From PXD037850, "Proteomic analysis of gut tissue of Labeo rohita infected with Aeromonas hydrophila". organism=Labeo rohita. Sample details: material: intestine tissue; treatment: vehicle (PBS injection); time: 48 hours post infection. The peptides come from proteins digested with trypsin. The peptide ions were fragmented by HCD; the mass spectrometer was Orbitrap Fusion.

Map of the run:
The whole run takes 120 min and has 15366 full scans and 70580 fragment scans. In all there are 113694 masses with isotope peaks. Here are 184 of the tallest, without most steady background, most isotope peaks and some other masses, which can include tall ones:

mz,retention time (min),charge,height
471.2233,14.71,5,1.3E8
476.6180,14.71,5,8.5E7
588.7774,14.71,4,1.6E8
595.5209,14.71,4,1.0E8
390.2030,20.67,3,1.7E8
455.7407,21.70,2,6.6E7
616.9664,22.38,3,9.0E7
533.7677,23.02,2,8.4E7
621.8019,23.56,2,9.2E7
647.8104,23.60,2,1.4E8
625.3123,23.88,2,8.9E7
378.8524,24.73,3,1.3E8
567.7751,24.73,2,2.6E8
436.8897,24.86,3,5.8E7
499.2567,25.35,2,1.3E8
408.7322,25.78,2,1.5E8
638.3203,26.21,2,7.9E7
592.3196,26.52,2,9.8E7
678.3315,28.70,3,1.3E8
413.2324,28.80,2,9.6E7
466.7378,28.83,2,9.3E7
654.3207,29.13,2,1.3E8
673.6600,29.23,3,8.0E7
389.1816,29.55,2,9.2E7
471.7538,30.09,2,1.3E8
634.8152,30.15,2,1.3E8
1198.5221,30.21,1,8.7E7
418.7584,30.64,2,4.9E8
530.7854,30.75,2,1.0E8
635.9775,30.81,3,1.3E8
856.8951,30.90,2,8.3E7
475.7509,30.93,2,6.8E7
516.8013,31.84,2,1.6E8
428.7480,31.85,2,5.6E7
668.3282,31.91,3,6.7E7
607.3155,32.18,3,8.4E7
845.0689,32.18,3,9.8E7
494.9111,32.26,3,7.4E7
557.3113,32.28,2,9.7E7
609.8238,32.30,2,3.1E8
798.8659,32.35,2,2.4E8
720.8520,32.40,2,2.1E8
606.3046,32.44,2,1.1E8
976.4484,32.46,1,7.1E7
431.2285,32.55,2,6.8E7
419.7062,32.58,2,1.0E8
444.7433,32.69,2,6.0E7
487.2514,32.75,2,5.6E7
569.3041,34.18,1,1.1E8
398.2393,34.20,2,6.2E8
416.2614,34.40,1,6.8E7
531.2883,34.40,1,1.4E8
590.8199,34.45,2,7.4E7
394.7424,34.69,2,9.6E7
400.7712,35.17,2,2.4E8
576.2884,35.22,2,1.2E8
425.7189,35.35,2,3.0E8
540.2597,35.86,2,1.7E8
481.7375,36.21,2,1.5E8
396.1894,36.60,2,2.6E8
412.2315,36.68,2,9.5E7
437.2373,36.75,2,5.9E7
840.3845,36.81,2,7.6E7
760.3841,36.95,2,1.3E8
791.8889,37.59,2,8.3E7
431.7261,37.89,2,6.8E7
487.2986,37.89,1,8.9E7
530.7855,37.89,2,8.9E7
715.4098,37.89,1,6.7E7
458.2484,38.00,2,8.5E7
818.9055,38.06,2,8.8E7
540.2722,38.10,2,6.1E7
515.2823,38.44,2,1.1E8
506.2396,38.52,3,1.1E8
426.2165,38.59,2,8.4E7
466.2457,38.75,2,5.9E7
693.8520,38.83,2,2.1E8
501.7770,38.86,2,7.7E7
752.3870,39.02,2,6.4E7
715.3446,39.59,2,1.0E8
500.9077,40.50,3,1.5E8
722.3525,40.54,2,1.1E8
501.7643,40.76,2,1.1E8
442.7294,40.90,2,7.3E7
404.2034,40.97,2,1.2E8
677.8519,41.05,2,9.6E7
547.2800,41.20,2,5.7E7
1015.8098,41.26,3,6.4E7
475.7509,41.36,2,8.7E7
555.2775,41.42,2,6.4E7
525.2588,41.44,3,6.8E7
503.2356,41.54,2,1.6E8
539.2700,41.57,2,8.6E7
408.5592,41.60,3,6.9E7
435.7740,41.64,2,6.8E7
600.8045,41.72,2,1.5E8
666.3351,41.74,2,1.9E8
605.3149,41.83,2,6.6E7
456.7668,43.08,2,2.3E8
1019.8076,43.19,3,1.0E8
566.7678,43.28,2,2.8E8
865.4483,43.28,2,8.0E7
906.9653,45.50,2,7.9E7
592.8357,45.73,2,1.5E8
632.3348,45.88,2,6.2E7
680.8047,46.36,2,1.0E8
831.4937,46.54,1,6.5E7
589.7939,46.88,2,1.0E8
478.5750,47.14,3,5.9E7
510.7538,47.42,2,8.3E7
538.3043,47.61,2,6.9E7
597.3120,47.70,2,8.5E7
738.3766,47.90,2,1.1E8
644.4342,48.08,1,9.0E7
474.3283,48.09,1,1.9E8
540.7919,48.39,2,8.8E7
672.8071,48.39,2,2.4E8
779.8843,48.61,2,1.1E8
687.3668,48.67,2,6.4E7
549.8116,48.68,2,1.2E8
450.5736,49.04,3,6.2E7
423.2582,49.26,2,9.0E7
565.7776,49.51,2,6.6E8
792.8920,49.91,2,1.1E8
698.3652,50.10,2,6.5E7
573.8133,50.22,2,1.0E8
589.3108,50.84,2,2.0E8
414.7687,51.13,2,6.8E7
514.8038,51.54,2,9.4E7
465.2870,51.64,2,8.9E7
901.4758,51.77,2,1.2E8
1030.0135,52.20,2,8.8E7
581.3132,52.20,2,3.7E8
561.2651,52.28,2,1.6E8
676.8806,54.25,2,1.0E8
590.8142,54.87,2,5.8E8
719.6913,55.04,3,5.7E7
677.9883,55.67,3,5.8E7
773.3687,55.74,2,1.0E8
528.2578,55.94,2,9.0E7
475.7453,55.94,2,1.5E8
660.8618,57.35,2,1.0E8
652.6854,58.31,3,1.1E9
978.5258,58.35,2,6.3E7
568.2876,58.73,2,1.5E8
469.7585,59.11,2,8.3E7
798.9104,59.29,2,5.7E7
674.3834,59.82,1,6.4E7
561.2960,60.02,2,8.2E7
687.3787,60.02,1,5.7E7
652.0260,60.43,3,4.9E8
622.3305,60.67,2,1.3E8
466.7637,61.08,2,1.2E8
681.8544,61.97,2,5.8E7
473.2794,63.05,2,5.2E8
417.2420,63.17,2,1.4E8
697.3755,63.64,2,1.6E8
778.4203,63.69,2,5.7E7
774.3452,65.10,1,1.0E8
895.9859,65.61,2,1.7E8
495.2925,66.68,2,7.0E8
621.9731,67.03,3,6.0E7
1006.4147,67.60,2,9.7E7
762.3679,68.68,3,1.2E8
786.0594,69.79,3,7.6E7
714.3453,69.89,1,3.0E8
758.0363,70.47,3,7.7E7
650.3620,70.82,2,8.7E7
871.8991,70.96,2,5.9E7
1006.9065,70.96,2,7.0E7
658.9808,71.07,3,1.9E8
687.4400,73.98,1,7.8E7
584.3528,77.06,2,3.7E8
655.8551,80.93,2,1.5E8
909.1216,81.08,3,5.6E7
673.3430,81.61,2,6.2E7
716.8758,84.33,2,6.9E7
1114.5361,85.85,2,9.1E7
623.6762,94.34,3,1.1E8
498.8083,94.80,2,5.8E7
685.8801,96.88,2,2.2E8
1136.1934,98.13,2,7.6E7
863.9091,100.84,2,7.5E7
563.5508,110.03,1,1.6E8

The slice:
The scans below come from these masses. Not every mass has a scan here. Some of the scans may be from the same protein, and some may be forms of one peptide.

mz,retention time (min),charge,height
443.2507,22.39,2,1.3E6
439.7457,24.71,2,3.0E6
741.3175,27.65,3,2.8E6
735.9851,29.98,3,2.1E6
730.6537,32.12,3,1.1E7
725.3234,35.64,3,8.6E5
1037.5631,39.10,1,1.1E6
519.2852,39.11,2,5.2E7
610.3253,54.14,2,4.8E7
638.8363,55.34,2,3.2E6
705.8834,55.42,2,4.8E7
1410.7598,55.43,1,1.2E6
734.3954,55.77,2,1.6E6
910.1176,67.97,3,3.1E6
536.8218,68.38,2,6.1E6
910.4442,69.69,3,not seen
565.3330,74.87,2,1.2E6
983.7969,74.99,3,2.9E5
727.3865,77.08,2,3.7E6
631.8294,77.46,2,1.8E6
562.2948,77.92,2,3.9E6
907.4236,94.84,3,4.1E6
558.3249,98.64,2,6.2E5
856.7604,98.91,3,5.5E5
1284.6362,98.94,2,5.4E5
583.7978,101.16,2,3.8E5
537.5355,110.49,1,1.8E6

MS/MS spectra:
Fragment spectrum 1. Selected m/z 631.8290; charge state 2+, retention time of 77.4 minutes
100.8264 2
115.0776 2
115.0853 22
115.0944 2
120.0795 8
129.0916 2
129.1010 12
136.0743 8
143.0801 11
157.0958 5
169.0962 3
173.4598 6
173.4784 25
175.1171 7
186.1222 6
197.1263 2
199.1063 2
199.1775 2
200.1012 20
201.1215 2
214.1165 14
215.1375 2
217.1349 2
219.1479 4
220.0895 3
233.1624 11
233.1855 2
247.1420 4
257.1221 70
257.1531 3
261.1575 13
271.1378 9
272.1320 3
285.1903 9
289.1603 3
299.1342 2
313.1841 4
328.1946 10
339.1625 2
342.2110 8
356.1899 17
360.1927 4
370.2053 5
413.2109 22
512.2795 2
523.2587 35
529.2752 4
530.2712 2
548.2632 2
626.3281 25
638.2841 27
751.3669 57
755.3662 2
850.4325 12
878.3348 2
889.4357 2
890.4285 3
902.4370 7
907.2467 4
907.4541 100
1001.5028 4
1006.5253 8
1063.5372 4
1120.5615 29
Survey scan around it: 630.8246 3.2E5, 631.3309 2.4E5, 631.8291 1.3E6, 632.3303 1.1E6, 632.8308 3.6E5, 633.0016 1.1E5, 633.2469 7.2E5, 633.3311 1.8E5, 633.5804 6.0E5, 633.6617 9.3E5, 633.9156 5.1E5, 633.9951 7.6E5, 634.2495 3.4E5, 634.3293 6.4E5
Best hit: (carb)-VGGVGVIDYANR 0.90
Protein: Tryptophan 2,3-dioxygenase (TDO2, A0A498NRY6)
What each peak is:
| m/z | ion |
|---|---|
| 115.0853 | a1 |
| 129.1010 | internal GV-CO |
| 136.0743 | imm(Y) |
| 143.0801 | b1 |
| 157.0958 | internal GV |
| 175.1171 | y1 |
| 200.1012 | b2 |
| 214.1165 | internal GGV |
| 257.1221 | b3 |
| 271.1378 | internal GGVG |
| 272.1320 | y2-NH3 |
| 289.1603 | y2 |
| 313.1841 | internal GVGV |
| 328.1946 | a4 |
| 356.1899 | b4 |
| 360.1927 | y3 |
| 413.2109 | b5 |
| 512.2795 | b6 |
| 523.2587 | y4 |
| 638.2841 | y5 |
| 751.3669 | y6 |
| 850.4325 | y7 |
| 889.4357 | y8-H2O |
| 890.4285 | y8-NH3 |
| 907.4541 | y8 |
| 1006.5253 | y9 |
| 1063.5372 | y10 |
| 1120.5615 | y11 |

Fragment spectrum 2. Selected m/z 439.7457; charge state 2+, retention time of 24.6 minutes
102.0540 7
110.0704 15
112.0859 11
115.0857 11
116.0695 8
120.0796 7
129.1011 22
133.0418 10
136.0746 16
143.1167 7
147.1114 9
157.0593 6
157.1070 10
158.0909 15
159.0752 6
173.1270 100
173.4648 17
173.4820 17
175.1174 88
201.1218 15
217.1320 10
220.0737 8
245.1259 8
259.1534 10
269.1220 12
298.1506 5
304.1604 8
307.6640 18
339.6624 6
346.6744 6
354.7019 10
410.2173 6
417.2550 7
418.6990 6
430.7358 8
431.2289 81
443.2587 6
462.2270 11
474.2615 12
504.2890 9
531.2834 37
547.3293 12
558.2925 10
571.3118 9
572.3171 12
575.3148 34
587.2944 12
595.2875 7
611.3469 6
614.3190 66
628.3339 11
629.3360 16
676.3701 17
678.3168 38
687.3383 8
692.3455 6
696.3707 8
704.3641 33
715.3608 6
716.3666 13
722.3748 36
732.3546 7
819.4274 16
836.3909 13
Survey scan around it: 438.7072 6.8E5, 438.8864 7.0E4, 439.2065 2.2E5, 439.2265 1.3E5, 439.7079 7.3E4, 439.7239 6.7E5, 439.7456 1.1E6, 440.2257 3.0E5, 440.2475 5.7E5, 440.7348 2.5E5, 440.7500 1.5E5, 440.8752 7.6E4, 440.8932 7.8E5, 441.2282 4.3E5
Best hit: RFLSAER 0.99
Protein: Tryptophan 2,3-dioxygenase (TDO2, A0A498NRY6)
What each peak is:
| m/z | ion |
|---|---|
| 102.0540 | imm(E) |
| 112.0859 | imm(R-NH3) |
| 120.0796 | imm(F) |
| 157.1070 | y1-H2O |
| 158.0909 | y1-NH3 |
| 175.1174 | y1 |
| 304.1604 | y2 |
| 417.2550 | b3 |
| 430.7358 | prec-H2O^2+ |
| 431.2289 | prec-NH3^2+ |
| 462.2270 | y4 |
| 504.2890 | b4 |
| 558.2925 | b5-NH3 |
| 575.3148 | y5 |
| 676.3701 | a6 |
| 687.3383 | b6-NH3 |
| 704.3641 | b6 |
| 722.3748 | y6 |

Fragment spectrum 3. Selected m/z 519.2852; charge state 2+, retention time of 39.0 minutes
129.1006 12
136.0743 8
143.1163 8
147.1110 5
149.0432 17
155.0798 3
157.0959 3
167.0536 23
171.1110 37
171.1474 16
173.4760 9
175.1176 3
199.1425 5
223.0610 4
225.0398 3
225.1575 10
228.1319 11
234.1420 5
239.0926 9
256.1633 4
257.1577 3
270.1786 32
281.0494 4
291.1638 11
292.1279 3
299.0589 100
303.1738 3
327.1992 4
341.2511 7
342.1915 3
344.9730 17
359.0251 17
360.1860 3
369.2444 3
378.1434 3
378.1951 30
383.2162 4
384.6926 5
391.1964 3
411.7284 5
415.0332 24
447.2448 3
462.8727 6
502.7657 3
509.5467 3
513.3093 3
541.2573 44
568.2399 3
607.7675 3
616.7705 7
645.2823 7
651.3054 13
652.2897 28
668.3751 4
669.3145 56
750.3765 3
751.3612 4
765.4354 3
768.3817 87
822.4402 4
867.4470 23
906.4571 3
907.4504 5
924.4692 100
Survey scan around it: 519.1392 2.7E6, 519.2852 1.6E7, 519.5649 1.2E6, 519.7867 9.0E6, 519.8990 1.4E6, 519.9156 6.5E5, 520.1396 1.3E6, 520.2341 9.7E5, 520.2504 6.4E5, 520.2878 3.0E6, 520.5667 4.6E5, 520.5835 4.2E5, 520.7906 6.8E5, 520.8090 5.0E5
Best hit: IGVVQYSGSK 0.99
Protein: Tryptophan 2,3-dioxygenase (TDO2, A0A498NRY6)
What each peak is:
| m/z | ion |
|---|---|
| 129.1006 | y1-H2O |
| 136.0743 | imm(Y) |
| 143.1163 | a2 |
| 147.1110 | y1 |
| 157.0959 | internal GV |
| 171.1110 | b2 |
| 171.1474 | internal VV-CO |
| 199.1425 | internal VV |
| 228.1319 | internal VQ |
| 234.1420 | y2 |
| 256.1633 | internal GVV |
| 270.1786 | b3 |
| 291.1638 | y3 |
| 292.1279 | internal QY |
| 327.1992 | internal VVQ |
| 341.2511 | a4 |
| 360.1860 | y4-H2O |
| 369.2444 | b4 |
| 378.1951 | y4 |
| 384.6926 | y7^2+ |
| 391.1964 | internal VQY |
| 541.2573 | y5 |
| 651.3054 | y6-H2O |
| 652.2897 | y6-NH3 |
| 669.3145 | y6 |
| 750.3765 | y7-H2O |
| 751.3612 | y7-NH3 |
| 768.3817 | y7 |
| 867.4470 | y8 |
| 906.4571 | y9-H2O |
| 907.4504 | y9-NH3 |
| 924.4692 | y9 |

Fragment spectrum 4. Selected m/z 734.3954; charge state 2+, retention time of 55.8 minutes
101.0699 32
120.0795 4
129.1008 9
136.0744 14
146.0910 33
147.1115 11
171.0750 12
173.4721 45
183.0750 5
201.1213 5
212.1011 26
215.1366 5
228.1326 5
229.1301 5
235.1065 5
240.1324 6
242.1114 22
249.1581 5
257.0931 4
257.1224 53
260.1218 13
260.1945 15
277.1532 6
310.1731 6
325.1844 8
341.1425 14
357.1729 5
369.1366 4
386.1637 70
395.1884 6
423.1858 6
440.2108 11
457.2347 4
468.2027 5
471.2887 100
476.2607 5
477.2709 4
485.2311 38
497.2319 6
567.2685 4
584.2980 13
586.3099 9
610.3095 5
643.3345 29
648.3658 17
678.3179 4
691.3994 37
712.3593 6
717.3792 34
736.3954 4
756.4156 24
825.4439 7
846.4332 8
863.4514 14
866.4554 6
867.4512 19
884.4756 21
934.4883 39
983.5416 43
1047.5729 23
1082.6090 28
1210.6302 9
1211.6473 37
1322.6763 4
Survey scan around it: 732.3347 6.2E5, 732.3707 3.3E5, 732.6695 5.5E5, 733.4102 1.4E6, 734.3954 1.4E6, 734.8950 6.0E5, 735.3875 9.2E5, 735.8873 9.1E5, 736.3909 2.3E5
Best hit: (cam)-AQEVVQLGDPNIK 0.75 / anything else 0.25
Protein: Tryptophan 2,3-dioxygenase (TDO2, A0A498NRY6), if the peptide is right
What each peak is:
| m/z | ion |
|---|---|
| 101.0699 | a1 |
| 129.1008 | y1-H2O |
| 147.1115 | y1 |
| 212.1011 | internal PN |
| 228.1326 | internal VQ |
| 229.1301 | a2 |
| 257.1224 | b2 |
| 260.1945 | y2 |
| 325.1844 | internal PNI |
| 357.1729 | internal QEV |
| 369.1366 | b3-NH3 |
| 386.1637 | b3 |
| 440.2108 | internal DPNI |
| 457.2347 | a4 |
| 468.2027 | b4-NH3 |
| 471.2887 | y4 |
| 485.2311 | b4 |
| 567.2685 | b5-NH3 |
| 584.2980 | b5 |
| 586.3099 | y5 |
| 643.3345 | y6 |
| 712.3593 | b6 |
| 756.4156 | y7 |
| 825.4439 | b7 |
| 867.4512 | y8-NH3 |
| 884.4756 | y8 |
| 983.5416 | y9 |
| 1082.6090 | y10 |
| 1211.6473 | y11 |
| 1322.6763 | y12-NH3 |

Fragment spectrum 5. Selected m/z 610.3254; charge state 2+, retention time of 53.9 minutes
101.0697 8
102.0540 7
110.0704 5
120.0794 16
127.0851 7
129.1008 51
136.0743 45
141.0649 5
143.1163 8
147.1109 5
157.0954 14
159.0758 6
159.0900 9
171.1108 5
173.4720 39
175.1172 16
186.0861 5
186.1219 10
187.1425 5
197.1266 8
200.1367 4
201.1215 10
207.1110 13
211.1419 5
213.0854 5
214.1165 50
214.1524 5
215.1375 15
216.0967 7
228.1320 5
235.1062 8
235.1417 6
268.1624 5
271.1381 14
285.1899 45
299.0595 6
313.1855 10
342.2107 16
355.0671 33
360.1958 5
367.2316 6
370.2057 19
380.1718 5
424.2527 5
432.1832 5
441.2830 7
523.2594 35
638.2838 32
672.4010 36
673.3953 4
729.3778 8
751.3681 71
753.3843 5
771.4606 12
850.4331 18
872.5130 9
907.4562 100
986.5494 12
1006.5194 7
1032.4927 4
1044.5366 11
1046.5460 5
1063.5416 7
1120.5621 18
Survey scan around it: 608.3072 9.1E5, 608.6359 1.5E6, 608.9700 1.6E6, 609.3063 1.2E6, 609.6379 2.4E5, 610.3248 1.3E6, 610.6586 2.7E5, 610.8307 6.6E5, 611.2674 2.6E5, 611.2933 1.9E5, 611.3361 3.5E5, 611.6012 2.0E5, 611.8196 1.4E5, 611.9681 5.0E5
Against scan 1, this peptide measures about 43.01 Da lighter. The peaks in common include scan 1's y4, y5, y6, y7, y8, y9, y10 and y11. Shifted by that mass: that scan's b2 to 157.0954, b3 to 214.1165, b4 to 313.1855, b5 to 370.2057.
Best hit: VGGVGVIDYANR 0.99
Protein: Tryptophan 2,3-dioxygenase (TDO2, A0A498NRY6)
What each peak is:
| m/z | ion |
|---|---|
| 129.1008 | a2 |
| 136.0743 | imm(Y) |
| 157.0954 | b2 |
| 175.1172 | y1 |
| 186.0861 | internal AN |
| 186.1219 | a3 |
| 207.1110 | internal YA-CO |
| 214.1165 | b3 |
| 235.1062 | internal YA |
| 271.1381 | internal GGVG |
| 285.1899 | a4 |
| 313.1855 | b4 |
| 342.2107 | a5 |
| 360.1958 | y3 |
| 370.2057 | b5 |
| 523.2594 | y4 |
| 638.2838 | y5 |
| 751.3681 | y6 |
| 850.4331 | y7 |
| 907.4562 | y8 |
| 1006.5194 | y9 |
| 1063.5416 | y10 |
| 1120.5621 | y11 |

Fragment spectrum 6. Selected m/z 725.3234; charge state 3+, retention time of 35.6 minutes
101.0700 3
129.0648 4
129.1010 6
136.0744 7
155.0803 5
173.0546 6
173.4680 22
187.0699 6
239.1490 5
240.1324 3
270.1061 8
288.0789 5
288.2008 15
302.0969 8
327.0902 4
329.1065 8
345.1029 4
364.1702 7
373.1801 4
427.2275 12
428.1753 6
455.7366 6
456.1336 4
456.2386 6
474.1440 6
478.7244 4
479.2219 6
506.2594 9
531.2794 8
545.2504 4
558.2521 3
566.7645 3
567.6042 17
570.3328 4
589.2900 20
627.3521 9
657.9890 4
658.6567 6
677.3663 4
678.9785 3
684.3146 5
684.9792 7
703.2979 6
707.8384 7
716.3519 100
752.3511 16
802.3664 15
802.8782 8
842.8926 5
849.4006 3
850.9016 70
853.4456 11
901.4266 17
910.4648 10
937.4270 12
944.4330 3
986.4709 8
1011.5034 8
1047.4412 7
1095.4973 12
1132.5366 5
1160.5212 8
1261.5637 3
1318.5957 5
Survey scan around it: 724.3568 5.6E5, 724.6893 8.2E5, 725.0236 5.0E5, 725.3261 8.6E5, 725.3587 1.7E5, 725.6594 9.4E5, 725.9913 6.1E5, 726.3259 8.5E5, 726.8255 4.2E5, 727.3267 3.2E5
Best hit: GDDGEPGDPGTDNNRPGPPGPR 0.90
Protein: Tryptophan 2,3-dioxygenase (TDO2, A0A498NRY6)
What each peak is:
| m/z | ion |
|---|---|
| 173.0546 | b2 |
| 270.1061 | internal PGD |
| 288.0789 | b3 |
| 302.0969 | internal DGE |
| 327.0902 | b4-H2O |
| 345.1029 | b4 |
| 456.1336 | b5-H2O |
| 474.1440 | b5 |
| 531.2794 | y10^2+ |
| 677.3663 | y7 |
| 707.8384 | y14-NH3^2+ |
| 716.3519 | y14^2+ |
| 802.3664 | y16^2+ |
| 850.9016 | y17^2+ |

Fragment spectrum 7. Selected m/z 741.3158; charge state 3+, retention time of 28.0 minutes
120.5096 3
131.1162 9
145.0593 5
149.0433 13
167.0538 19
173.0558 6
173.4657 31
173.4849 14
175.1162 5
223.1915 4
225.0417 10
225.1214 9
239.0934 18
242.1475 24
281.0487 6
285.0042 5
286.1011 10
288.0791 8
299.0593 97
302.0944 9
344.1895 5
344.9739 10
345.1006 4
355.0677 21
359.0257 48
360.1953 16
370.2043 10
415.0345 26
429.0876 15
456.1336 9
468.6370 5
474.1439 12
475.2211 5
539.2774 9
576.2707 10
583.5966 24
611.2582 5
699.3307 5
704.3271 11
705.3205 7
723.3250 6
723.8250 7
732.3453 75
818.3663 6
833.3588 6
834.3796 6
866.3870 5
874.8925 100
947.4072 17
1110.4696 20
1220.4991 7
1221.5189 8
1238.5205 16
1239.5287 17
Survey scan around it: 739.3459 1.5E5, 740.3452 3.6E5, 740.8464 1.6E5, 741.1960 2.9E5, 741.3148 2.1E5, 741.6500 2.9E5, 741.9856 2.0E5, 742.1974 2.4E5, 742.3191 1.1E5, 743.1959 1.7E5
Best hit: GDDGEP(ox)GDP(ox)GTDNNRP(ox)GPPGPR 0.15 / GDDGEP(ox)GDP(ox)GTDNNRPGPP(ox)GPR 0.15 / anything else 0.70
Protein: Tryptophan 2,3-dioxygenase (TDO2, A0A498NRY6), if the peptide is right
What each peak is under the best match:
| m/z | ion |
|---|---|
| 145.0593 | a2 |
| 173.0558 | b2 |
| 175.1162 | y1 |
| 286.1011 | internal P(ox)GD |
| 288.0791 | b3 |
| 302.0944 | internal DGE |
| 345.1006 | b4 |
| 456.1336 | b5-H2O |
| 474.1439 | b5 |
| 539.2774 | y10^2+ |
| 723.8250 | y14-NH3^2+ |
| 732.3453 | y14^2+ |
| 818.3663 | y16^2+ |
| 866.3870 | y17-NH3^2+ |
| 874.8925 | y17^2+ |

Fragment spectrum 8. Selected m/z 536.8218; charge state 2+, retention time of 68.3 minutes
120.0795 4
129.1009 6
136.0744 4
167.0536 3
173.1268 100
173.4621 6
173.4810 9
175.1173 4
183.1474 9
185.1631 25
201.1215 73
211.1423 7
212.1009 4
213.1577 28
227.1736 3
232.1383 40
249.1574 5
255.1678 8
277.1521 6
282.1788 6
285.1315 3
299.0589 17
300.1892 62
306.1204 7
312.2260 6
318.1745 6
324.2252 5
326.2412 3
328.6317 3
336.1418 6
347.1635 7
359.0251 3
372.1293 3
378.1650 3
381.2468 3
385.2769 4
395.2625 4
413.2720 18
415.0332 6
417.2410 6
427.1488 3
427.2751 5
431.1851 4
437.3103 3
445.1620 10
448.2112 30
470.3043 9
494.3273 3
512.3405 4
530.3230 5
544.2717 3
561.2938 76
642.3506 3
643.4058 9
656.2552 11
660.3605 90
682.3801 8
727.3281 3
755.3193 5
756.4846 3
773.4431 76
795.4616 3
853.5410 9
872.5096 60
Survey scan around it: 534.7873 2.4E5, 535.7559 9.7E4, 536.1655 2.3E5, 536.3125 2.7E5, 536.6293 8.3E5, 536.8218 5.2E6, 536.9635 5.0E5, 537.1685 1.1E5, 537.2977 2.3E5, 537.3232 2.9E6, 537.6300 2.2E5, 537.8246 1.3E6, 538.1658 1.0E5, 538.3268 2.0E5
Best hit: SIVLVLTDGR 0.99
Protein: Tryptophan 2,3-dioxygenase (TDO2, A0A498NRY6)
What each peak is:
| m/z | ion |
|---|---|
| 173.1268 | a2 |
| 175.1173 | y1 |
| 185.1631 | internal IV-CO |
| 201.1215 | b2 |
| 213.1577 | internal IV |
| 232.1383 | y2 |
| 282.1788 | b3-H2O |
| 300.1892 | b3 |
| 312.2260 | internal VLV |
| 326.2412 | internal IVL |
| 347.1635 | y3 |
| 385.2769 | a4 |
| 395.2625 | b4-H2O |
| 413.2720 | b4 |
| 431.1851 | y4-NH3 |
| 448.2112 | y4 |
| 494.3273 | b5-H2O |
| 512.3405 | b5 |
| 544.2717 | y5-NH3 |
| 561.2938 | y5 |
| 642.3506 | y6-H2O |
| 660.3605 | y6 |
| 773.4431 | y7 |
| 872.5096 | y8 |

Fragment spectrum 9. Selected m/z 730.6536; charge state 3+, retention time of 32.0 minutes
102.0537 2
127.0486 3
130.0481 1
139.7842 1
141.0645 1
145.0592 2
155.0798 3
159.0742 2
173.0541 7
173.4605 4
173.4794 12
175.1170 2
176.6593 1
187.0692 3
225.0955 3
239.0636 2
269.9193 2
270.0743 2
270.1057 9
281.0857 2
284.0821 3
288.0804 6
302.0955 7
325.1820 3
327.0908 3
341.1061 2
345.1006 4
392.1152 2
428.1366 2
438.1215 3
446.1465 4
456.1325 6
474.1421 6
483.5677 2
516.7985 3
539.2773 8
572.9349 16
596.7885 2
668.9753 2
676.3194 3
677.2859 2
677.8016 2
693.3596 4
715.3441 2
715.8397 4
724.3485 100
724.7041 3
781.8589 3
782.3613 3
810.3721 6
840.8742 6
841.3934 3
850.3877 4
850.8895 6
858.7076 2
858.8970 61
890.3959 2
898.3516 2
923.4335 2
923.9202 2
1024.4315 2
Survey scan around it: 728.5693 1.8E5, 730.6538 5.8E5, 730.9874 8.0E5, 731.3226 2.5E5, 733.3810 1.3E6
Best hit: GDDGEPGDPGTDNNRP(ox)GPPGPR 0.35 / GDDGEPGDPGTDNNRPGPP(ox)GPR 0.35 / anything else 0.30
Protein: Tryptophan 2,3-dioxygenase (TDO2, A0A498NRY6), if the peptide is right
What each peak is under the best match:
| m/z | ion |
|---|---|
| 102.0537 | imm(E) |
| 141.0645 | internal GT-H2O |
| 145.0592 | a2 |
| 155.0798 | internal PG |
| 159.0742 | internal GT |
| 173.0541 | b2 |
| 175.1170 | y1 |
| 187.0692 | internal GE |
| 270.1057 | internal PGD |
| 288.0804 | b3 |
| 302.0955 | internal DGE |
| 327.0908 | b4-H2O |
| 345.1006 | b4 |
| 446.1465 | a5 |
| 456.1325 | b5-H2O |
| 474.1421 | b5 |
| 539.2773 | y10^2+ |
| 596.7885 | y11^2+ |
| 693.3596 | y7 |
| 715.3441 | y14-H2O^2+ |
| 715.8397 | y14-NH3^2+ |
| 724.3485 | y14^2+ |
| 781.8589 | y15^2+ |
| 782.3613 | y15^2+ isotope |
| 810.3721 | y16^2+ |
| 850.3877 | y17-NH3^2+ |
| 850.8895 | y17-NH3^2+ isotope |
| 858.8970 | y17^2+ |

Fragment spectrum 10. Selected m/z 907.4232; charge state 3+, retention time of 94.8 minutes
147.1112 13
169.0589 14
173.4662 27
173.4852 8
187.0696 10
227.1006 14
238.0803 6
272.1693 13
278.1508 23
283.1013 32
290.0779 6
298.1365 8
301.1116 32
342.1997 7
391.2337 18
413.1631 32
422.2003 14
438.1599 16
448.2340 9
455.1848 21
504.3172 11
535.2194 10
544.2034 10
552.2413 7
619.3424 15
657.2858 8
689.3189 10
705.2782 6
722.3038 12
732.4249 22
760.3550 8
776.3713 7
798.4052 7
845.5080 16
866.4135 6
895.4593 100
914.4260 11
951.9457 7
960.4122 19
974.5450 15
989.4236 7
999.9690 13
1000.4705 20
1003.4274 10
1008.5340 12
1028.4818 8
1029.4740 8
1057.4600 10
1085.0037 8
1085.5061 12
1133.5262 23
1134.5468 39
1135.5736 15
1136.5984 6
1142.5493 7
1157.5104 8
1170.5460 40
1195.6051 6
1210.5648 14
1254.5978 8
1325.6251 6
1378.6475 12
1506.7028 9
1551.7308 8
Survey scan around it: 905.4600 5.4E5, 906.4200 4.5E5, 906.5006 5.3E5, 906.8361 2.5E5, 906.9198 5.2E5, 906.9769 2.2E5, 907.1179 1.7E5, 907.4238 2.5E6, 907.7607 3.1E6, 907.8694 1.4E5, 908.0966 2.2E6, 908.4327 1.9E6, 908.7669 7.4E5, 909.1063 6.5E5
Best hit: EGNPGPP(ox)GPP(ox)GPQGADEC(cam)EILDIIMK 0.70 / anything else 0.30
Protein: Tryptophan 2,3-dioxygenase (TDO2, A0A498NRY6), if the peptide is right
What each peak is:
| m/z | ion |
|---|---|
| 147.1112 | y1 |
| 169.0589 | b2-H2O |
| 187.0696 | b2 |
| 278.1508 | y2 |
| 283.1013 | b3-H2O |
| 290.0779 | internal EC(cam) |
| 301.1116 | b3 |
| 342.1997 | internal ILD |
| 391.2337 | y3 |
| 422.2003 | internal PGPP(ox)G |
| 438.1599 | b5-NH3 |
| 455.1848 | b5 |
| 504.3172 | y4 |
| 552.2413 | b6 |
| 619.3424 | y5 |
| 705.2782 | b8-NH3 |
| 722.3038 | b8 |
| 732.4249 | y6 |
| 845.5080 | y7 |
| 866.4135 | y15^2+ |
| 974.5450 | y8 |
| 989.4236 | b11 |
| 999.9690 | y18^2+ |
| 1000.4705 | y18^2+ isotope |
| 1028.4818 | y19^2+ |
| 1085.0037 | y20^2+ |
| 1085.5061 | y20^2+ isotope |
| 1133.5262 | y21^2+ |
| 1210.5648 | y23^2+ |
| 1378.6475 | y11 |
| 1506.7028 | y13 |

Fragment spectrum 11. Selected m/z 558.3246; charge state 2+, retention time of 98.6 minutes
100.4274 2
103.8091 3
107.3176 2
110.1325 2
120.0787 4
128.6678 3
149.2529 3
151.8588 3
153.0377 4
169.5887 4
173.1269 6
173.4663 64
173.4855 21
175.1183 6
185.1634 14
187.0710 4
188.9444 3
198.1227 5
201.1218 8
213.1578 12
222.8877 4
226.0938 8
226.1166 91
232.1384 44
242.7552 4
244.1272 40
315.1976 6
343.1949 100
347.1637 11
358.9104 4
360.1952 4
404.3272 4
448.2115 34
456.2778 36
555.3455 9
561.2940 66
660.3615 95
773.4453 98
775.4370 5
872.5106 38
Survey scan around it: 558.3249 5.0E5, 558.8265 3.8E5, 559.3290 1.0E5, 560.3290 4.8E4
Relative to scan 8, this peptide measures about 43.01 Da heavier. Recurring here: that scan's y1, y2, y3, y4, y5, y6, y7 and y8. Moved by the same mass: that scan's b2 to 244.1272, b3 to 343.1949, b4 to 456.2778, b5 to 555.3455.
Best hit: (carb)-SIVLVLTDGR 0.90
Protein: Tryptophan 2,3-dioxygenase (TDO2, A0A498NRY6)
What each peak is:
| m/z | ion |
|---|---|
| 175.1183 | y1 |
| 185.1634 | internal IV-CO |
| 213.1578 | internal IV |
| 226.1166 | b2-H2O |
| 232.1384 | y2 |
| 244.1272 | b2 |
| 315.1976 | a3 |
| 343.1949 | b3 |
| 347.1637 | y3 |
| 448.2115 | y4 |
| 456.2778 | b4 |
| 555.3455 | b5 |
| 561.2940 | y5 |
| 660.3615 | y6 |
| 773.4453 | y7 |
| 872.5106 | y8 |

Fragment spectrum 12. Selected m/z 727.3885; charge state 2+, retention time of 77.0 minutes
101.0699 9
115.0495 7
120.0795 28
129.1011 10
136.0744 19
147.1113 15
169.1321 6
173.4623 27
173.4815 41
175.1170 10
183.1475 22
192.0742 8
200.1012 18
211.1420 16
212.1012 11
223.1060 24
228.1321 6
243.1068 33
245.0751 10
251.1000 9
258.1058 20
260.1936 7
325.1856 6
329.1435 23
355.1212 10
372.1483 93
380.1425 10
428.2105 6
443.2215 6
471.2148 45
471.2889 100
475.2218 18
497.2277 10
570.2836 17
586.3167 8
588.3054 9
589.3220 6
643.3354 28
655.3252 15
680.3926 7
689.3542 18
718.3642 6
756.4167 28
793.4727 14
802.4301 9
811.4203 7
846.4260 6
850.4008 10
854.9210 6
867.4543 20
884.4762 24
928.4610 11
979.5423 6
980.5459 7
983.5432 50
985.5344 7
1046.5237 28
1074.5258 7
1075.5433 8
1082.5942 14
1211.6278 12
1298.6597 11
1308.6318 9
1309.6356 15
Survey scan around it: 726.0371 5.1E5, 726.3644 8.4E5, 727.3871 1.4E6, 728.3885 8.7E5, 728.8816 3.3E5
Best hit: (carb)-AQEVVQLGDPNIK 0.90
Protein: Tryptophan 2,3-dioxygenase (TDO2, A0A498NRY6)
What each peak is:
| m/z | ion |
|---|---|
| 101.0699 | imm(Q) |
| 115.0495 | b1 |
| 129.1011 | y1-H2O |
| 147.1113 | y1 |
| 212.1012 | internal PN |
| 228.1321 | internal VQ |
| 243.1068 | b2 |
| 258.1058 | internal QE |
| 260.1936 | y2 |
| 325.1856 | internal PNI |
| 355.1212 | b3-NH3 |
| 372.1483 | b3 |
| 443.2215 | a4 |
| 471.2148 | b4 |
| 471.2889 | y4 |
| 570.2836 | b5 |
| 586.3167 | y5 |
| 643.3354 | y6 |
| 756.4167 | y7 |
| 811.4203 | b7 |
| 867.4543 | y8-NH3 |
| 884.4762 | y8 |
| 983.5432 | y9 |

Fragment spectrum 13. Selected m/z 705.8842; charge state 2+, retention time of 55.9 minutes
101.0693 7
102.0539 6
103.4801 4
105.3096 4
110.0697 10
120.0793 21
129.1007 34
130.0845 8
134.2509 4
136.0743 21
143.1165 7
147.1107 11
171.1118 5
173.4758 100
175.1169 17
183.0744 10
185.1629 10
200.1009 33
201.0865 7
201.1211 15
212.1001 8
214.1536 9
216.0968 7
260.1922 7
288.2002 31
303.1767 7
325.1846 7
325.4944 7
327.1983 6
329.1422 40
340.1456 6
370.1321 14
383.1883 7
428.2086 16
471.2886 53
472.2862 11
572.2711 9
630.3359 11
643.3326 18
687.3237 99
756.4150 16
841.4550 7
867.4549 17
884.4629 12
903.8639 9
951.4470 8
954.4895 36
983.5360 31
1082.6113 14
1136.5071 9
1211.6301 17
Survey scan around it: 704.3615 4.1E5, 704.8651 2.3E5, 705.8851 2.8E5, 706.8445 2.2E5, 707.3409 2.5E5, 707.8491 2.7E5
Relative to scan 12, the neutral mass is about 43.01 Da lighter. Recurring here: scan 12's y1, y2, y4, y6, y7, y8 and y9. Shifted by that mass: scan 12's b2 to 200.1009, b3 to 329.1422, b4 to 428.2086.
Best hit: AQEVVQLGDPNIK 0.99
Protein: Tryptophan 2,3-dioxygenase (TDO2, A0A498NRY6)
What each peak is:
| m/z | ion |
|---|---|
| 101.0693 | imm(Q) |
| 102.0539 | imm(E) |
| 129.1007 | y1-H2O |
| 130.0845 | y1-NH3 |
| 147.1107 | y1 |
| 183.0744 | b2-NH3 |
| 200.1009 | b2 |
| 260.1922 | y2 |
| 325.1846 | internal PNI |
| 327.1983 | internal VVQ |
| 329.1422 | b3 |
| 383.1883 | internal LGDP |
| 428.2086 | b4 |
| 471.2886 | y4 |
| 643.3326 | y6 |
| 756.4150 | y7 |
| 867.4549 | y8-NH3 |
| 884.4629 | y8 |
| 983.5360 | y9 |
| 1082.6113 | y10 |
| 1211.6301 | y11 |

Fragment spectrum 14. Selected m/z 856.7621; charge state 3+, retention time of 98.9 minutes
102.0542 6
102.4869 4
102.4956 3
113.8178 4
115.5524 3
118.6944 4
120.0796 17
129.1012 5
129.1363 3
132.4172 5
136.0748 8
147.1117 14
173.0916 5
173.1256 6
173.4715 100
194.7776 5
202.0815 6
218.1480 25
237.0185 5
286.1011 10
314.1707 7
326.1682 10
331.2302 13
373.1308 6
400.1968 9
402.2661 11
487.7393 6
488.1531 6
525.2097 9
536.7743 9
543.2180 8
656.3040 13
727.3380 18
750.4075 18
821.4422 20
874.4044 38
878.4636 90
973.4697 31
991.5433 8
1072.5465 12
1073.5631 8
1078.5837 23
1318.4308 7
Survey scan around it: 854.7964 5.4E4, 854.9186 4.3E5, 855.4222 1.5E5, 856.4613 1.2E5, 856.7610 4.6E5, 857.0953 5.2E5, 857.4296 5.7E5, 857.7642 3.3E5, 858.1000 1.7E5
Best hit: C(cam)GPLDIAFVVDSSESIGASNFAIAK 0.99
Protein: Tryptophan 2,3-dioxygenase (TDO2, A0A498NRY6)
What each peak is:
| m/z | ion |
|---|---|
| 102.0542 | imm(E) |
| 120.0796 | imm(F) |
| 129.1012 | y1-H2O |
| 147.1117 | y1 |
| 202.0815 | internal SN |
| 218.1480 | y2 |
| 314.1707 | internal VVD |
| 326.1682 | internal PLD |
| 331.2302 | y3 |
| 402.2661 | y4 |
| 525.2097 | b5-H2O |
| 543.2180 | b5 |
| 656.3040 | b6 |
| 727.3380 | b7 |
| 750.4075 | y7 |
| 821.4422 | y8 |
| 874.4044 | b8 |
| 878.4636 | y9 |
| 973.4697 | b9 |
| 991.5433 | y10 |
| 1072.5465 | b10 |
| 1078.5837 | y11 |

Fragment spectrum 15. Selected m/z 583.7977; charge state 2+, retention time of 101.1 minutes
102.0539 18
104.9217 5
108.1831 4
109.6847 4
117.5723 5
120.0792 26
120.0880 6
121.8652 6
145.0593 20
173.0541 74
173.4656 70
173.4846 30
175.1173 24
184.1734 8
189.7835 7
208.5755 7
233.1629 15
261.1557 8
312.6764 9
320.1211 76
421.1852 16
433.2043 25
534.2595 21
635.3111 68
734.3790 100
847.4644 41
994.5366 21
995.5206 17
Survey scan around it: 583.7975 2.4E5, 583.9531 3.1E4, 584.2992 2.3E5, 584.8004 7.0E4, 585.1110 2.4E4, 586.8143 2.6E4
Best hit: (carb)-EFIVTLMDR 0.90
Protein: Tryptophan 2,3-dioxygenase (TDO2, A0A498NRY6)
What each peak is:
| m/z | ion |
|---|---|
| 102.0539 | imm(E) |
| 120.0792 | imm(F) |
| 145.0593 | a1 |
| 173.0541 | b1 |
| 175.1173 | y1 |
| 233.1629 | internal FI-CO |
| 261.1557 | internal FI |
| 320.1211 | b2 |
| 421.1852 | y3 |
| 433.2043 | b3 |
| 635.3111 | y5 |
| 734.3790 | y6 |
| 847.4644 | y7 |
| 994.5366 | y8 |

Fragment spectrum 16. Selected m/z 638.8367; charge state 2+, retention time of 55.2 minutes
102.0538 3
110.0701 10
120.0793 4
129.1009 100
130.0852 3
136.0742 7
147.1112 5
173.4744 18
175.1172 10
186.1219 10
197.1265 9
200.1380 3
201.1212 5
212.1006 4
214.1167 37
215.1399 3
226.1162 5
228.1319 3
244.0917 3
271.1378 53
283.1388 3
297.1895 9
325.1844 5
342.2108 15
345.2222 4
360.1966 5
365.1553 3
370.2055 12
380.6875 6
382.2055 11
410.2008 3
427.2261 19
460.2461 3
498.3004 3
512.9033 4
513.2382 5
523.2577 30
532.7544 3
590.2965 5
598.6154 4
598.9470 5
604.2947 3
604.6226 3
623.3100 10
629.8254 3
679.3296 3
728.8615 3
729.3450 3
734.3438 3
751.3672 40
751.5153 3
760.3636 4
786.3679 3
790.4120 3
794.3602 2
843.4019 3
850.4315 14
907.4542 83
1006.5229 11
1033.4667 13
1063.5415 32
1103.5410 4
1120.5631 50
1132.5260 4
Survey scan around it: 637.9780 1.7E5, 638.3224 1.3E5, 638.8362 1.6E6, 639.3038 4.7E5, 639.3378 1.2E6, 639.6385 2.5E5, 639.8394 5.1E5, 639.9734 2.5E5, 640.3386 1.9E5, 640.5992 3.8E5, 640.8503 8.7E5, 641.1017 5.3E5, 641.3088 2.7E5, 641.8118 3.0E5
Compared with scan 5, this peptide measures about 57.02 Da heavier. Shared peaks include scan 5's y3, y4, y6, y7, y8, y9, y10 and y11. Shifted by that mass: that scan's b2 to 214.1167, b3 to 271.1378, b4 to 370.2055, b5 to 427.2261.
Best hit: (cam)-VGGVGVIDYANR 0.85 / anything else 0.15
Protein: Tryptophan 2,3-dioxygenase (TDO2, A0A498NRY6)
What each peak is:
| m/z | ion |
|---|---|
| 129.1009 | a1 |
| 136.0742 | imm(Y) |
| 175.1172 | y1 |
| 186.1219 | a2 |
| 214.1167 | b2 |
| 271.1378 | b3 |
| 342.2108 | a4 |
| 360.1966 | y3 |
| 370.2055 | b4 |
| 427.2261 | b5 |
| 523.2577 | y4 |
| 629.8254 | prec-H2O^2+ |
| 734.3438 | y6-NH3 |
| 751.3672 | y6 |
| 850.4315 | y7 |
| 907.4542 | y8 |
| 1006.5229 | y9 |
| 1063.5415 | y10 |
| 1103.5410 | y11-NH3 |
| 1120.5631 | y11 |

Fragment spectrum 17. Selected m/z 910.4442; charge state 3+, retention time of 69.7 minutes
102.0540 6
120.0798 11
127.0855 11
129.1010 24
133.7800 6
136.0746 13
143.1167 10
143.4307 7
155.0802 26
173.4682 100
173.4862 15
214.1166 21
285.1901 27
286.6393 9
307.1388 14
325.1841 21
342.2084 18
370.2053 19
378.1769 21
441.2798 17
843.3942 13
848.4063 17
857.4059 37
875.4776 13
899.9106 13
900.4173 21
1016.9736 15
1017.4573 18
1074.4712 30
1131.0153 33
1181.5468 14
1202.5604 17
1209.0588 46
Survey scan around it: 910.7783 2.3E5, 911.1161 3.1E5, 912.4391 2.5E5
Best hit: VGGVGVIDYANRN(deam)PNPEQIDEIAC(cam)K 0.35 / VGGVGVIDYANRNPN(deam)PEQIDEIAC(cam)K 0.30 / VGGVGVIDYAN(deam)RNPNPEQIDEIAC(cam)K 0.25
Protein: Tryptophan 2,3-dioxygenase (TDO2, A0A498NRY6)
What each peak is under the best match:
| m/z | ion |
|---|---|
| 102.0540 | imm(E) |
| 129.1010 | a2 |
| 136.0746 | imm(Y) |
| 214.1166 | b3 |
| 307.1388 | y2 |
| 342.2084 | a5 |
| 370.2053 | b5 |
| 378.1769 | y3 |
| 848.4063 | y7 |
| 899.9106 | y15^2+ |
| 900.4173 | y15^2+ isotope |
| 1016.9736 | y17^2+ |
| 1074.4712 | y18^2+ |
| 1131.0153 | y19^2+ |
| 1202.5604 | y10 |
| 1209.0588 | y21^2+ |

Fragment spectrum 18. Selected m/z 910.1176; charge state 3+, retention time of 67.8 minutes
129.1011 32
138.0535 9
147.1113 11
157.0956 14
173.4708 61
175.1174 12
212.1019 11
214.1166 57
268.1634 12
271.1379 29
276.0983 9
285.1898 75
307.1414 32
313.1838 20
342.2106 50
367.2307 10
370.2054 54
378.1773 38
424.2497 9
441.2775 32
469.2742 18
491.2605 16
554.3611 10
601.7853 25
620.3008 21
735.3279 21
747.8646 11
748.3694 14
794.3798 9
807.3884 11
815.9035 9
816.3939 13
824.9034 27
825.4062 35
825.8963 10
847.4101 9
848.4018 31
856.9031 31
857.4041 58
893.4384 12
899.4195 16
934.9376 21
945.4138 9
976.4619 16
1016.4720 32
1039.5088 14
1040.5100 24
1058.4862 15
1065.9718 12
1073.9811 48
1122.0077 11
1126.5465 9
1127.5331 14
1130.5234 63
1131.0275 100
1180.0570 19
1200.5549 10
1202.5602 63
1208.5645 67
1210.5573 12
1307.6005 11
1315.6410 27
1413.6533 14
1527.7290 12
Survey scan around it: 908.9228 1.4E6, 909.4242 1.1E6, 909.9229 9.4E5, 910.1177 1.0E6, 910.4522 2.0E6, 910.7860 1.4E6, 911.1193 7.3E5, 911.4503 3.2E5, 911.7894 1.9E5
Compared with scan 5, this peptide measures about 1508.69 Da heavier. Recurring here: scan 5's b2, b3, b4 and b5.
Best hit: VGGVGVIDYANRNPNPEQIDEIAC(cam)K 0.99
Protein: Tryptophan 2,3-dioxygenase (TDO2, A0A498NRY6)
What each peak is:
| m/z | ion |
|---|---|
| 129.1011 | a2 |
| 147.1113 | y1 |
| 157.0956 | b2 |
| 212.1019 | internal NP |
| 214.1166 | b3 |
| 271.1379 | internal GGVG |
| 285.1898 | a4 |
| 307.1414 | y2 |
| 313.1838 | b4 |
| 342.2106 | a5 |
| 370.2054 | b5 |
| 378.1773 | y3 |
| 441.2775 | a6 |
| 469.2742 | b6 |
| 491.2605 | y4 |
| 601.7853 | y10^2+ |
| 620.3008 | y5 |
| 735.3279 | y6 |
| 848.4018 | y7 |
| 899.4195 | y15^2+ |
| 934.9376 | y16^2+ |
| 976.4619 | y8 |
| 1016.4720 | y17^2+ |
| 1073.9811 | y18^2+ |
| 1122.0077 | y19-NH3^2+ |
| 1130.5234 | y19^2+ |
| 1131.0275 | y19^2+ isotope |
| 1180.0570 | y20^2+ |
| 1202.5602 | y10 |
| 1208.5645 | y21^2+ |
| 1413.6533 | y12 |

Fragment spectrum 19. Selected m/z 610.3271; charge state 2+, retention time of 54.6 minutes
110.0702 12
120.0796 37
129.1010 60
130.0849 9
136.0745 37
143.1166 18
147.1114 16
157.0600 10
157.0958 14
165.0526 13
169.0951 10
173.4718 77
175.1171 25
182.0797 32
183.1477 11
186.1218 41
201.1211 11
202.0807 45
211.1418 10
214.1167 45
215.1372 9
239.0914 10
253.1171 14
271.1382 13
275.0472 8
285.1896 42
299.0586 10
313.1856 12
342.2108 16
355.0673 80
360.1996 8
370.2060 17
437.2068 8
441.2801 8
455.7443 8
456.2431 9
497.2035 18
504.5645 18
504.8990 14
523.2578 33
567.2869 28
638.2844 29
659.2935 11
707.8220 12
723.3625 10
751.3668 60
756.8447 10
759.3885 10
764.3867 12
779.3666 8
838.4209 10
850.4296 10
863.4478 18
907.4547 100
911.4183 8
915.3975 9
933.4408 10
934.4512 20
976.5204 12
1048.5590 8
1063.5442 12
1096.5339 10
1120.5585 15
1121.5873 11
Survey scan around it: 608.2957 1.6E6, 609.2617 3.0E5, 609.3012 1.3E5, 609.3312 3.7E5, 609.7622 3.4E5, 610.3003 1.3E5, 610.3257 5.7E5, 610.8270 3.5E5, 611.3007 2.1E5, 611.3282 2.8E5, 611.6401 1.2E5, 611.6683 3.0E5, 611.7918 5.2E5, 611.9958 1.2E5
Same precursor as scan 5. The peaks in common include that scan's y3, y4, y5, y6, y7, y8, y10 and y11.
Best hit: VGGVGVIDYANR 0.99
Protein: Tryptophan 2,3-dioxygenase (TDO2, A0A498NRY6)
What each peak is:
| m/z | ion |
|---|---|
| 129.1010 | a2 |
| 136.0745 | imm(Y) |
| 157.0958 | b2 |
| 175.1171 | y1 |
| 186.1218 | a3 |
| 214.1167 | b3 |
| 271.1382 | internal GGVG |
| 285.1896 | a4 |
| 313.1856 | b4 |
| 342.2108 | a5 |
| 360.1996 | y3 |
| 370.2060 | b5 |
| 523.2578 | y4 |
| 638.2844 | y5 |
| 751.3668 | y6 |
| 850.4296 | y7 |
| 907.4547 | y8 |
| 1063.5442 | y10 |
| 1120.5585 | y11 |

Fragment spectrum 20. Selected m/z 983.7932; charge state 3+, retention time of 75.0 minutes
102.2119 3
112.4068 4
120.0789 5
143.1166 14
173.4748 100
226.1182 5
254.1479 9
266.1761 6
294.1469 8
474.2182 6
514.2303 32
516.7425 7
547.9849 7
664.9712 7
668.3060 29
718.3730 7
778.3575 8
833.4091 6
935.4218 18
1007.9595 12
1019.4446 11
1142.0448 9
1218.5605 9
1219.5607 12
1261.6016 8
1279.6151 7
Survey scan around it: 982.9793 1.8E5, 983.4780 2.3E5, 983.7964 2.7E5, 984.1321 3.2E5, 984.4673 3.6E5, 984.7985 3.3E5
Best hit: GREGNPGPP(ox)GPP(ox)GPQGADEC(cam)EILDIIM(ox)K 0.30 / anything else 0.70
Protein: Tryptophan 2,3-dioxygenase (TDO2, A0A498NRY6), if the peptide is right
What each peak is:
| m/z | ion |
|---|---|
| 294.1469 | y2 |
| 514.2303 | b5 |
| 516.7425 | b11^2+ |
| 668.3060 | b7 |
| 778.3575 | b17^2+ |
| 935.4218 | b10 |
| 1007.9595 | y18^2+ |
| 1218.5605 | y23^2+ |
| 1261.6016 | y10-H2O |
| 1279.6151 | y10 |

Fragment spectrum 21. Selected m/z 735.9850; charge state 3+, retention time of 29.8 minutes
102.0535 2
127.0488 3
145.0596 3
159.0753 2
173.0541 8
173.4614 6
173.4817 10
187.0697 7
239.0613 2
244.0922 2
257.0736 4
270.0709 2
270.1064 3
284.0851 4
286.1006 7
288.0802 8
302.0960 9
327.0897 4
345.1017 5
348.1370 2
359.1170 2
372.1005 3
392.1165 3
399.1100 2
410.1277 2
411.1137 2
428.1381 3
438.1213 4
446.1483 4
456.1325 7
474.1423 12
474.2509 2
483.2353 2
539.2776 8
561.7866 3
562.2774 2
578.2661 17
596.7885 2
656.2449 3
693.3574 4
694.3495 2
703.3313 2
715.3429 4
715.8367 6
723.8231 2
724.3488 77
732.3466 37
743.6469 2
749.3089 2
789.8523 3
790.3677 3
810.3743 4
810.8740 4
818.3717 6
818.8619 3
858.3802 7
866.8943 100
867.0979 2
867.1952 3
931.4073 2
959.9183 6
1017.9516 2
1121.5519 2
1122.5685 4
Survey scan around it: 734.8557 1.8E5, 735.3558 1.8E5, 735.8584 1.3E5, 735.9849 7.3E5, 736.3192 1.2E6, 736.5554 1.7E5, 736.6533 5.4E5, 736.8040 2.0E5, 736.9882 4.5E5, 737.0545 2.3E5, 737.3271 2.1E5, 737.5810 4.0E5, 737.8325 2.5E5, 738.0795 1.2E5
Best hit: GDDGEPGDP(ox)GTDNNRP(ox)GPPGPR 0.15 / GDDGEPGDP(ox)GTDNNRPGPP(ox)GPR 0.15 / anything else 0.70
Protein: Tryptophan 2,3-dioxygenase (TDO2, A0A498NRY6), if the peptide is right
What each peak is under the best match:
| m/z | ion |
|---|---|
| 102.0535 | imm(E) |
| 145.0596 | a2 |
| 159.0753 | internal GT |
| 173.0541 | b2 |
| 187.0697 | internal GE |
| 270.0709 | b3-H2O |
| 270.1064 | internal PGD |
| 284.0851 | internal DGE-H2O |
| 286.1006 | internal GDP(ox) |
| 288.0802 | b3 |
| 302.0960 | internal DGE |
| 327.0897 | b4-H2O |
| 345.1017 | b4 |
| 446.1483 | a5 |
| 456.1325 | b5-H2O |
| 474.1423 | b5 |
| 539.2776 | y10^2+ |
| 596.7885 | y11^2+ |
| 693.3574 | y7 |
| 723.8231 | y14-NH3^2+ |
| 732.3466 | y14^2+ |
| 789.8523 | y15^2+ |
| 818.3717 | y16^2+ |
| 858.3802 | y17-NH3^2+ |
| 866.8943 | y17^2+ |
| 931.4073 | y18^2+ |
| 959.9183 | y19^2+ |

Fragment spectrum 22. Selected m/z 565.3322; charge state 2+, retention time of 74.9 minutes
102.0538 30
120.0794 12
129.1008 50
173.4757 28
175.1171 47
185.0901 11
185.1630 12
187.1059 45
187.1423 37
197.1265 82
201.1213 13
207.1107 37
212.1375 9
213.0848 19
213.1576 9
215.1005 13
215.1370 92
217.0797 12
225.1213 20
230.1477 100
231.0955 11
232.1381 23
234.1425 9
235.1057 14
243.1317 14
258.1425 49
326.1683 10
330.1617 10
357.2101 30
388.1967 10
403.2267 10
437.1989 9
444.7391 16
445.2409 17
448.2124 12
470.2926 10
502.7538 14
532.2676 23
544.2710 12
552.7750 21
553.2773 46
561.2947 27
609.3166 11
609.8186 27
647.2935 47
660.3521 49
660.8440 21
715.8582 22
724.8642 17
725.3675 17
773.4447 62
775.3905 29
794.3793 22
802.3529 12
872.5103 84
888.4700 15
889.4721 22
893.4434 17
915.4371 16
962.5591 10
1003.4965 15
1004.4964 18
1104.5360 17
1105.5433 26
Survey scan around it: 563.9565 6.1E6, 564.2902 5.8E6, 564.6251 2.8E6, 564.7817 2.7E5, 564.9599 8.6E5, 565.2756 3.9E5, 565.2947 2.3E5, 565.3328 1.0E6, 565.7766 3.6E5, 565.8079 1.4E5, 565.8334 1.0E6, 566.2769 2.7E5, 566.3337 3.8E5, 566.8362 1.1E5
Against scan 8, this peptide measures about 57.02 Da heavier. Recurring here: that scan's y1, y2, y4, y5, y7 and y8. Shifted by that mass: that scan's b2 to 258.1425, b3 to 357.2101, b4 to 470.2926.
Best hit: (cam)-SIVLVLTDGR 0.65 / anything else 0.35
Protein: Tryptophan 2,3-dioxygenase (TDO2, A0A498NRY6), if the peptide is right
What each peak is:
| m/z | ion |
|---|---|
| 175.1171 | y1 |
| 230.1477 | a2 |
| 232.1381 | y2 |
| 258.1425 | b2 |
| 330.1617 | internal LTD |
| 357.2101 | b3 |
| 448.2124 | y4 |
| 470.2926 | b4 |
| 544.2710 | y5-NH3 |
| 561.2947 | y5 |
| 773.4447 | y7 |
| 872.5103 | y8 |

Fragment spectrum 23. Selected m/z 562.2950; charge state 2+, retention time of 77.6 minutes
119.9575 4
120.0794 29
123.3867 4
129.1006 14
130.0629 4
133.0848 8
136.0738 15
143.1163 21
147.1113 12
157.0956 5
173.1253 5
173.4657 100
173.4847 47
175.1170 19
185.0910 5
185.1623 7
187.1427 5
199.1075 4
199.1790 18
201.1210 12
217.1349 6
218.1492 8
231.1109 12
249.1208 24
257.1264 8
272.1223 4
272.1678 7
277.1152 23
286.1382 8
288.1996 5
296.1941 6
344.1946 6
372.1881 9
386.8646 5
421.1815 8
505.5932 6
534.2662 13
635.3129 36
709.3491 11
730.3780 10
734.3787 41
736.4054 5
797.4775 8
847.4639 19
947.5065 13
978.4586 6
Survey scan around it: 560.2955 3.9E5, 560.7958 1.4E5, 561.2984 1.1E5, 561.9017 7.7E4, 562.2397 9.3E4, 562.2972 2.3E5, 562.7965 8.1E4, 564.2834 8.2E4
Against scan 15, this peptide measures about 43.01 Da lighter. Shared peaks include that scan's y1, y3, y5, y6 and y7. Moved by the same mass: scan 15's b2 to 277.1152.
Best hit: EFIVTLMDR 0.99
Protein: Tryptophan 2,3-dioxygenase (TDO2, A0A498NRY6)
What each peak is:
| m/z | ion |
|---|---|
| 120.0794 | imm(F) |
| 175.1170 | y1 |
| 249.1208 | a2 |
| 277.1152 | b2 |
| 372.1881 | b3-H2O |
| 421.1815 | y3 |
| 534.2662 | y4 |
| 635.3129 | y5 |
| 734.3787 | y6 |
| 847.4639 | y7 |

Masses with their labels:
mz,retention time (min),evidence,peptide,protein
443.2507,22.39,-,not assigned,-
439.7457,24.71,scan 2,RFLSAER,TDO2
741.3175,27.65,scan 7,GDDGEP(ox)GDP(ox)GTDNNRP(ox)GPPGPR (only a guess),"TDO2, if the peptide is right"
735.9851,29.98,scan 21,GDDGEPGDP(ox)GTDNNRP(ox)GPPGPR (only a guess),"TDO2, if the peptide is right"
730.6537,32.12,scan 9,GDDGEPGDPGTDNNRP(ox)GPPGPR (only a guess),"TDO2, if the peptide is right"
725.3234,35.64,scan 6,GDDGEPGDPGTDNNRPGPPGPR,TDO2
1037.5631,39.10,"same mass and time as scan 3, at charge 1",IGVVQYSGSK,TDO2
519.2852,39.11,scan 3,IGVVQYSGSK,TDO2
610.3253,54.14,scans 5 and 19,VGGVGVIDYANR,TDO2
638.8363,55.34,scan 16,(cam)-VGGVGVIDYANR,TDO2
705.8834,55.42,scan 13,AQEVVQLGDPNIK,TDO2
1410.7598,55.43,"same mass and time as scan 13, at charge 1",AQEVVQLGDPNIK,TDO2
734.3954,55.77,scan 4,(cam)-AQEVVQLGDPNIK (uncertain),"TDO2, if the peptide is right"
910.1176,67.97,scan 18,VGGVGVIDYANRNPNPEQIDEIAC(cam)K,TDO2
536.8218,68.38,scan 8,SIVLVLTDGR,TDO2
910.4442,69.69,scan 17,VGGVGVIDYANRN(deam)PNPEQIDEIAC(cam)K (site uncertain),TDO2
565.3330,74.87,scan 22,(cam)-SIVLVLTDGR (uncertain),"TDO2, if the peptide is right"
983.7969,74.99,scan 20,GREGNPGPP(ox)GPP(ox)GPQGADEC(cam)EILDIIM(ox)K (only a guess),"TDO2, if the peptide is right"
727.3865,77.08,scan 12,(carb)-AQEVVQLGDPNIK,TDO2
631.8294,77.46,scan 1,(carb)-VGGVGVIDYANR,TDO2
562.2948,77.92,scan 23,EFIVTLMDR,TDO2
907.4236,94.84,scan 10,EGNPGPP(ox)GPP(ox)GPQGADEC(cam)EILDIIMK (uncertain),"TDO2, if the peptide is right"
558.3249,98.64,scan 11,(carb)-SIVLVLTDGR,TDO2
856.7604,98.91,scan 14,C(cam)GPLDIAFVVDSSESIGASNFAIAK,TDO2
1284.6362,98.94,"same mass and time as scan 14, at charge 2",C(cam)GPLDIAFVVDSSESIGASNFAIAK,TDO2
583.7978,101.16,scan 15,(carb)-EFIVTLMDR,TDO2
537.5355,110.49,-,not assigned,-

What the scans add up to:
- Scans 1, 2, 3, 5, 6, 8, 11, 12, 13, 14, 15, 16, 17, 18, 19 and 23: 9 peptides of Tryptophan 2,3-dioxygenase (TDO2, A0A498NRY6). These scans cover residues 814-835, 878-911, 924-946, 987-996, 1016-1040 and 1119-1125 of its 1278 residues. Scans 4, 7, 9, 10, 20, 21 and 22 may belong here too.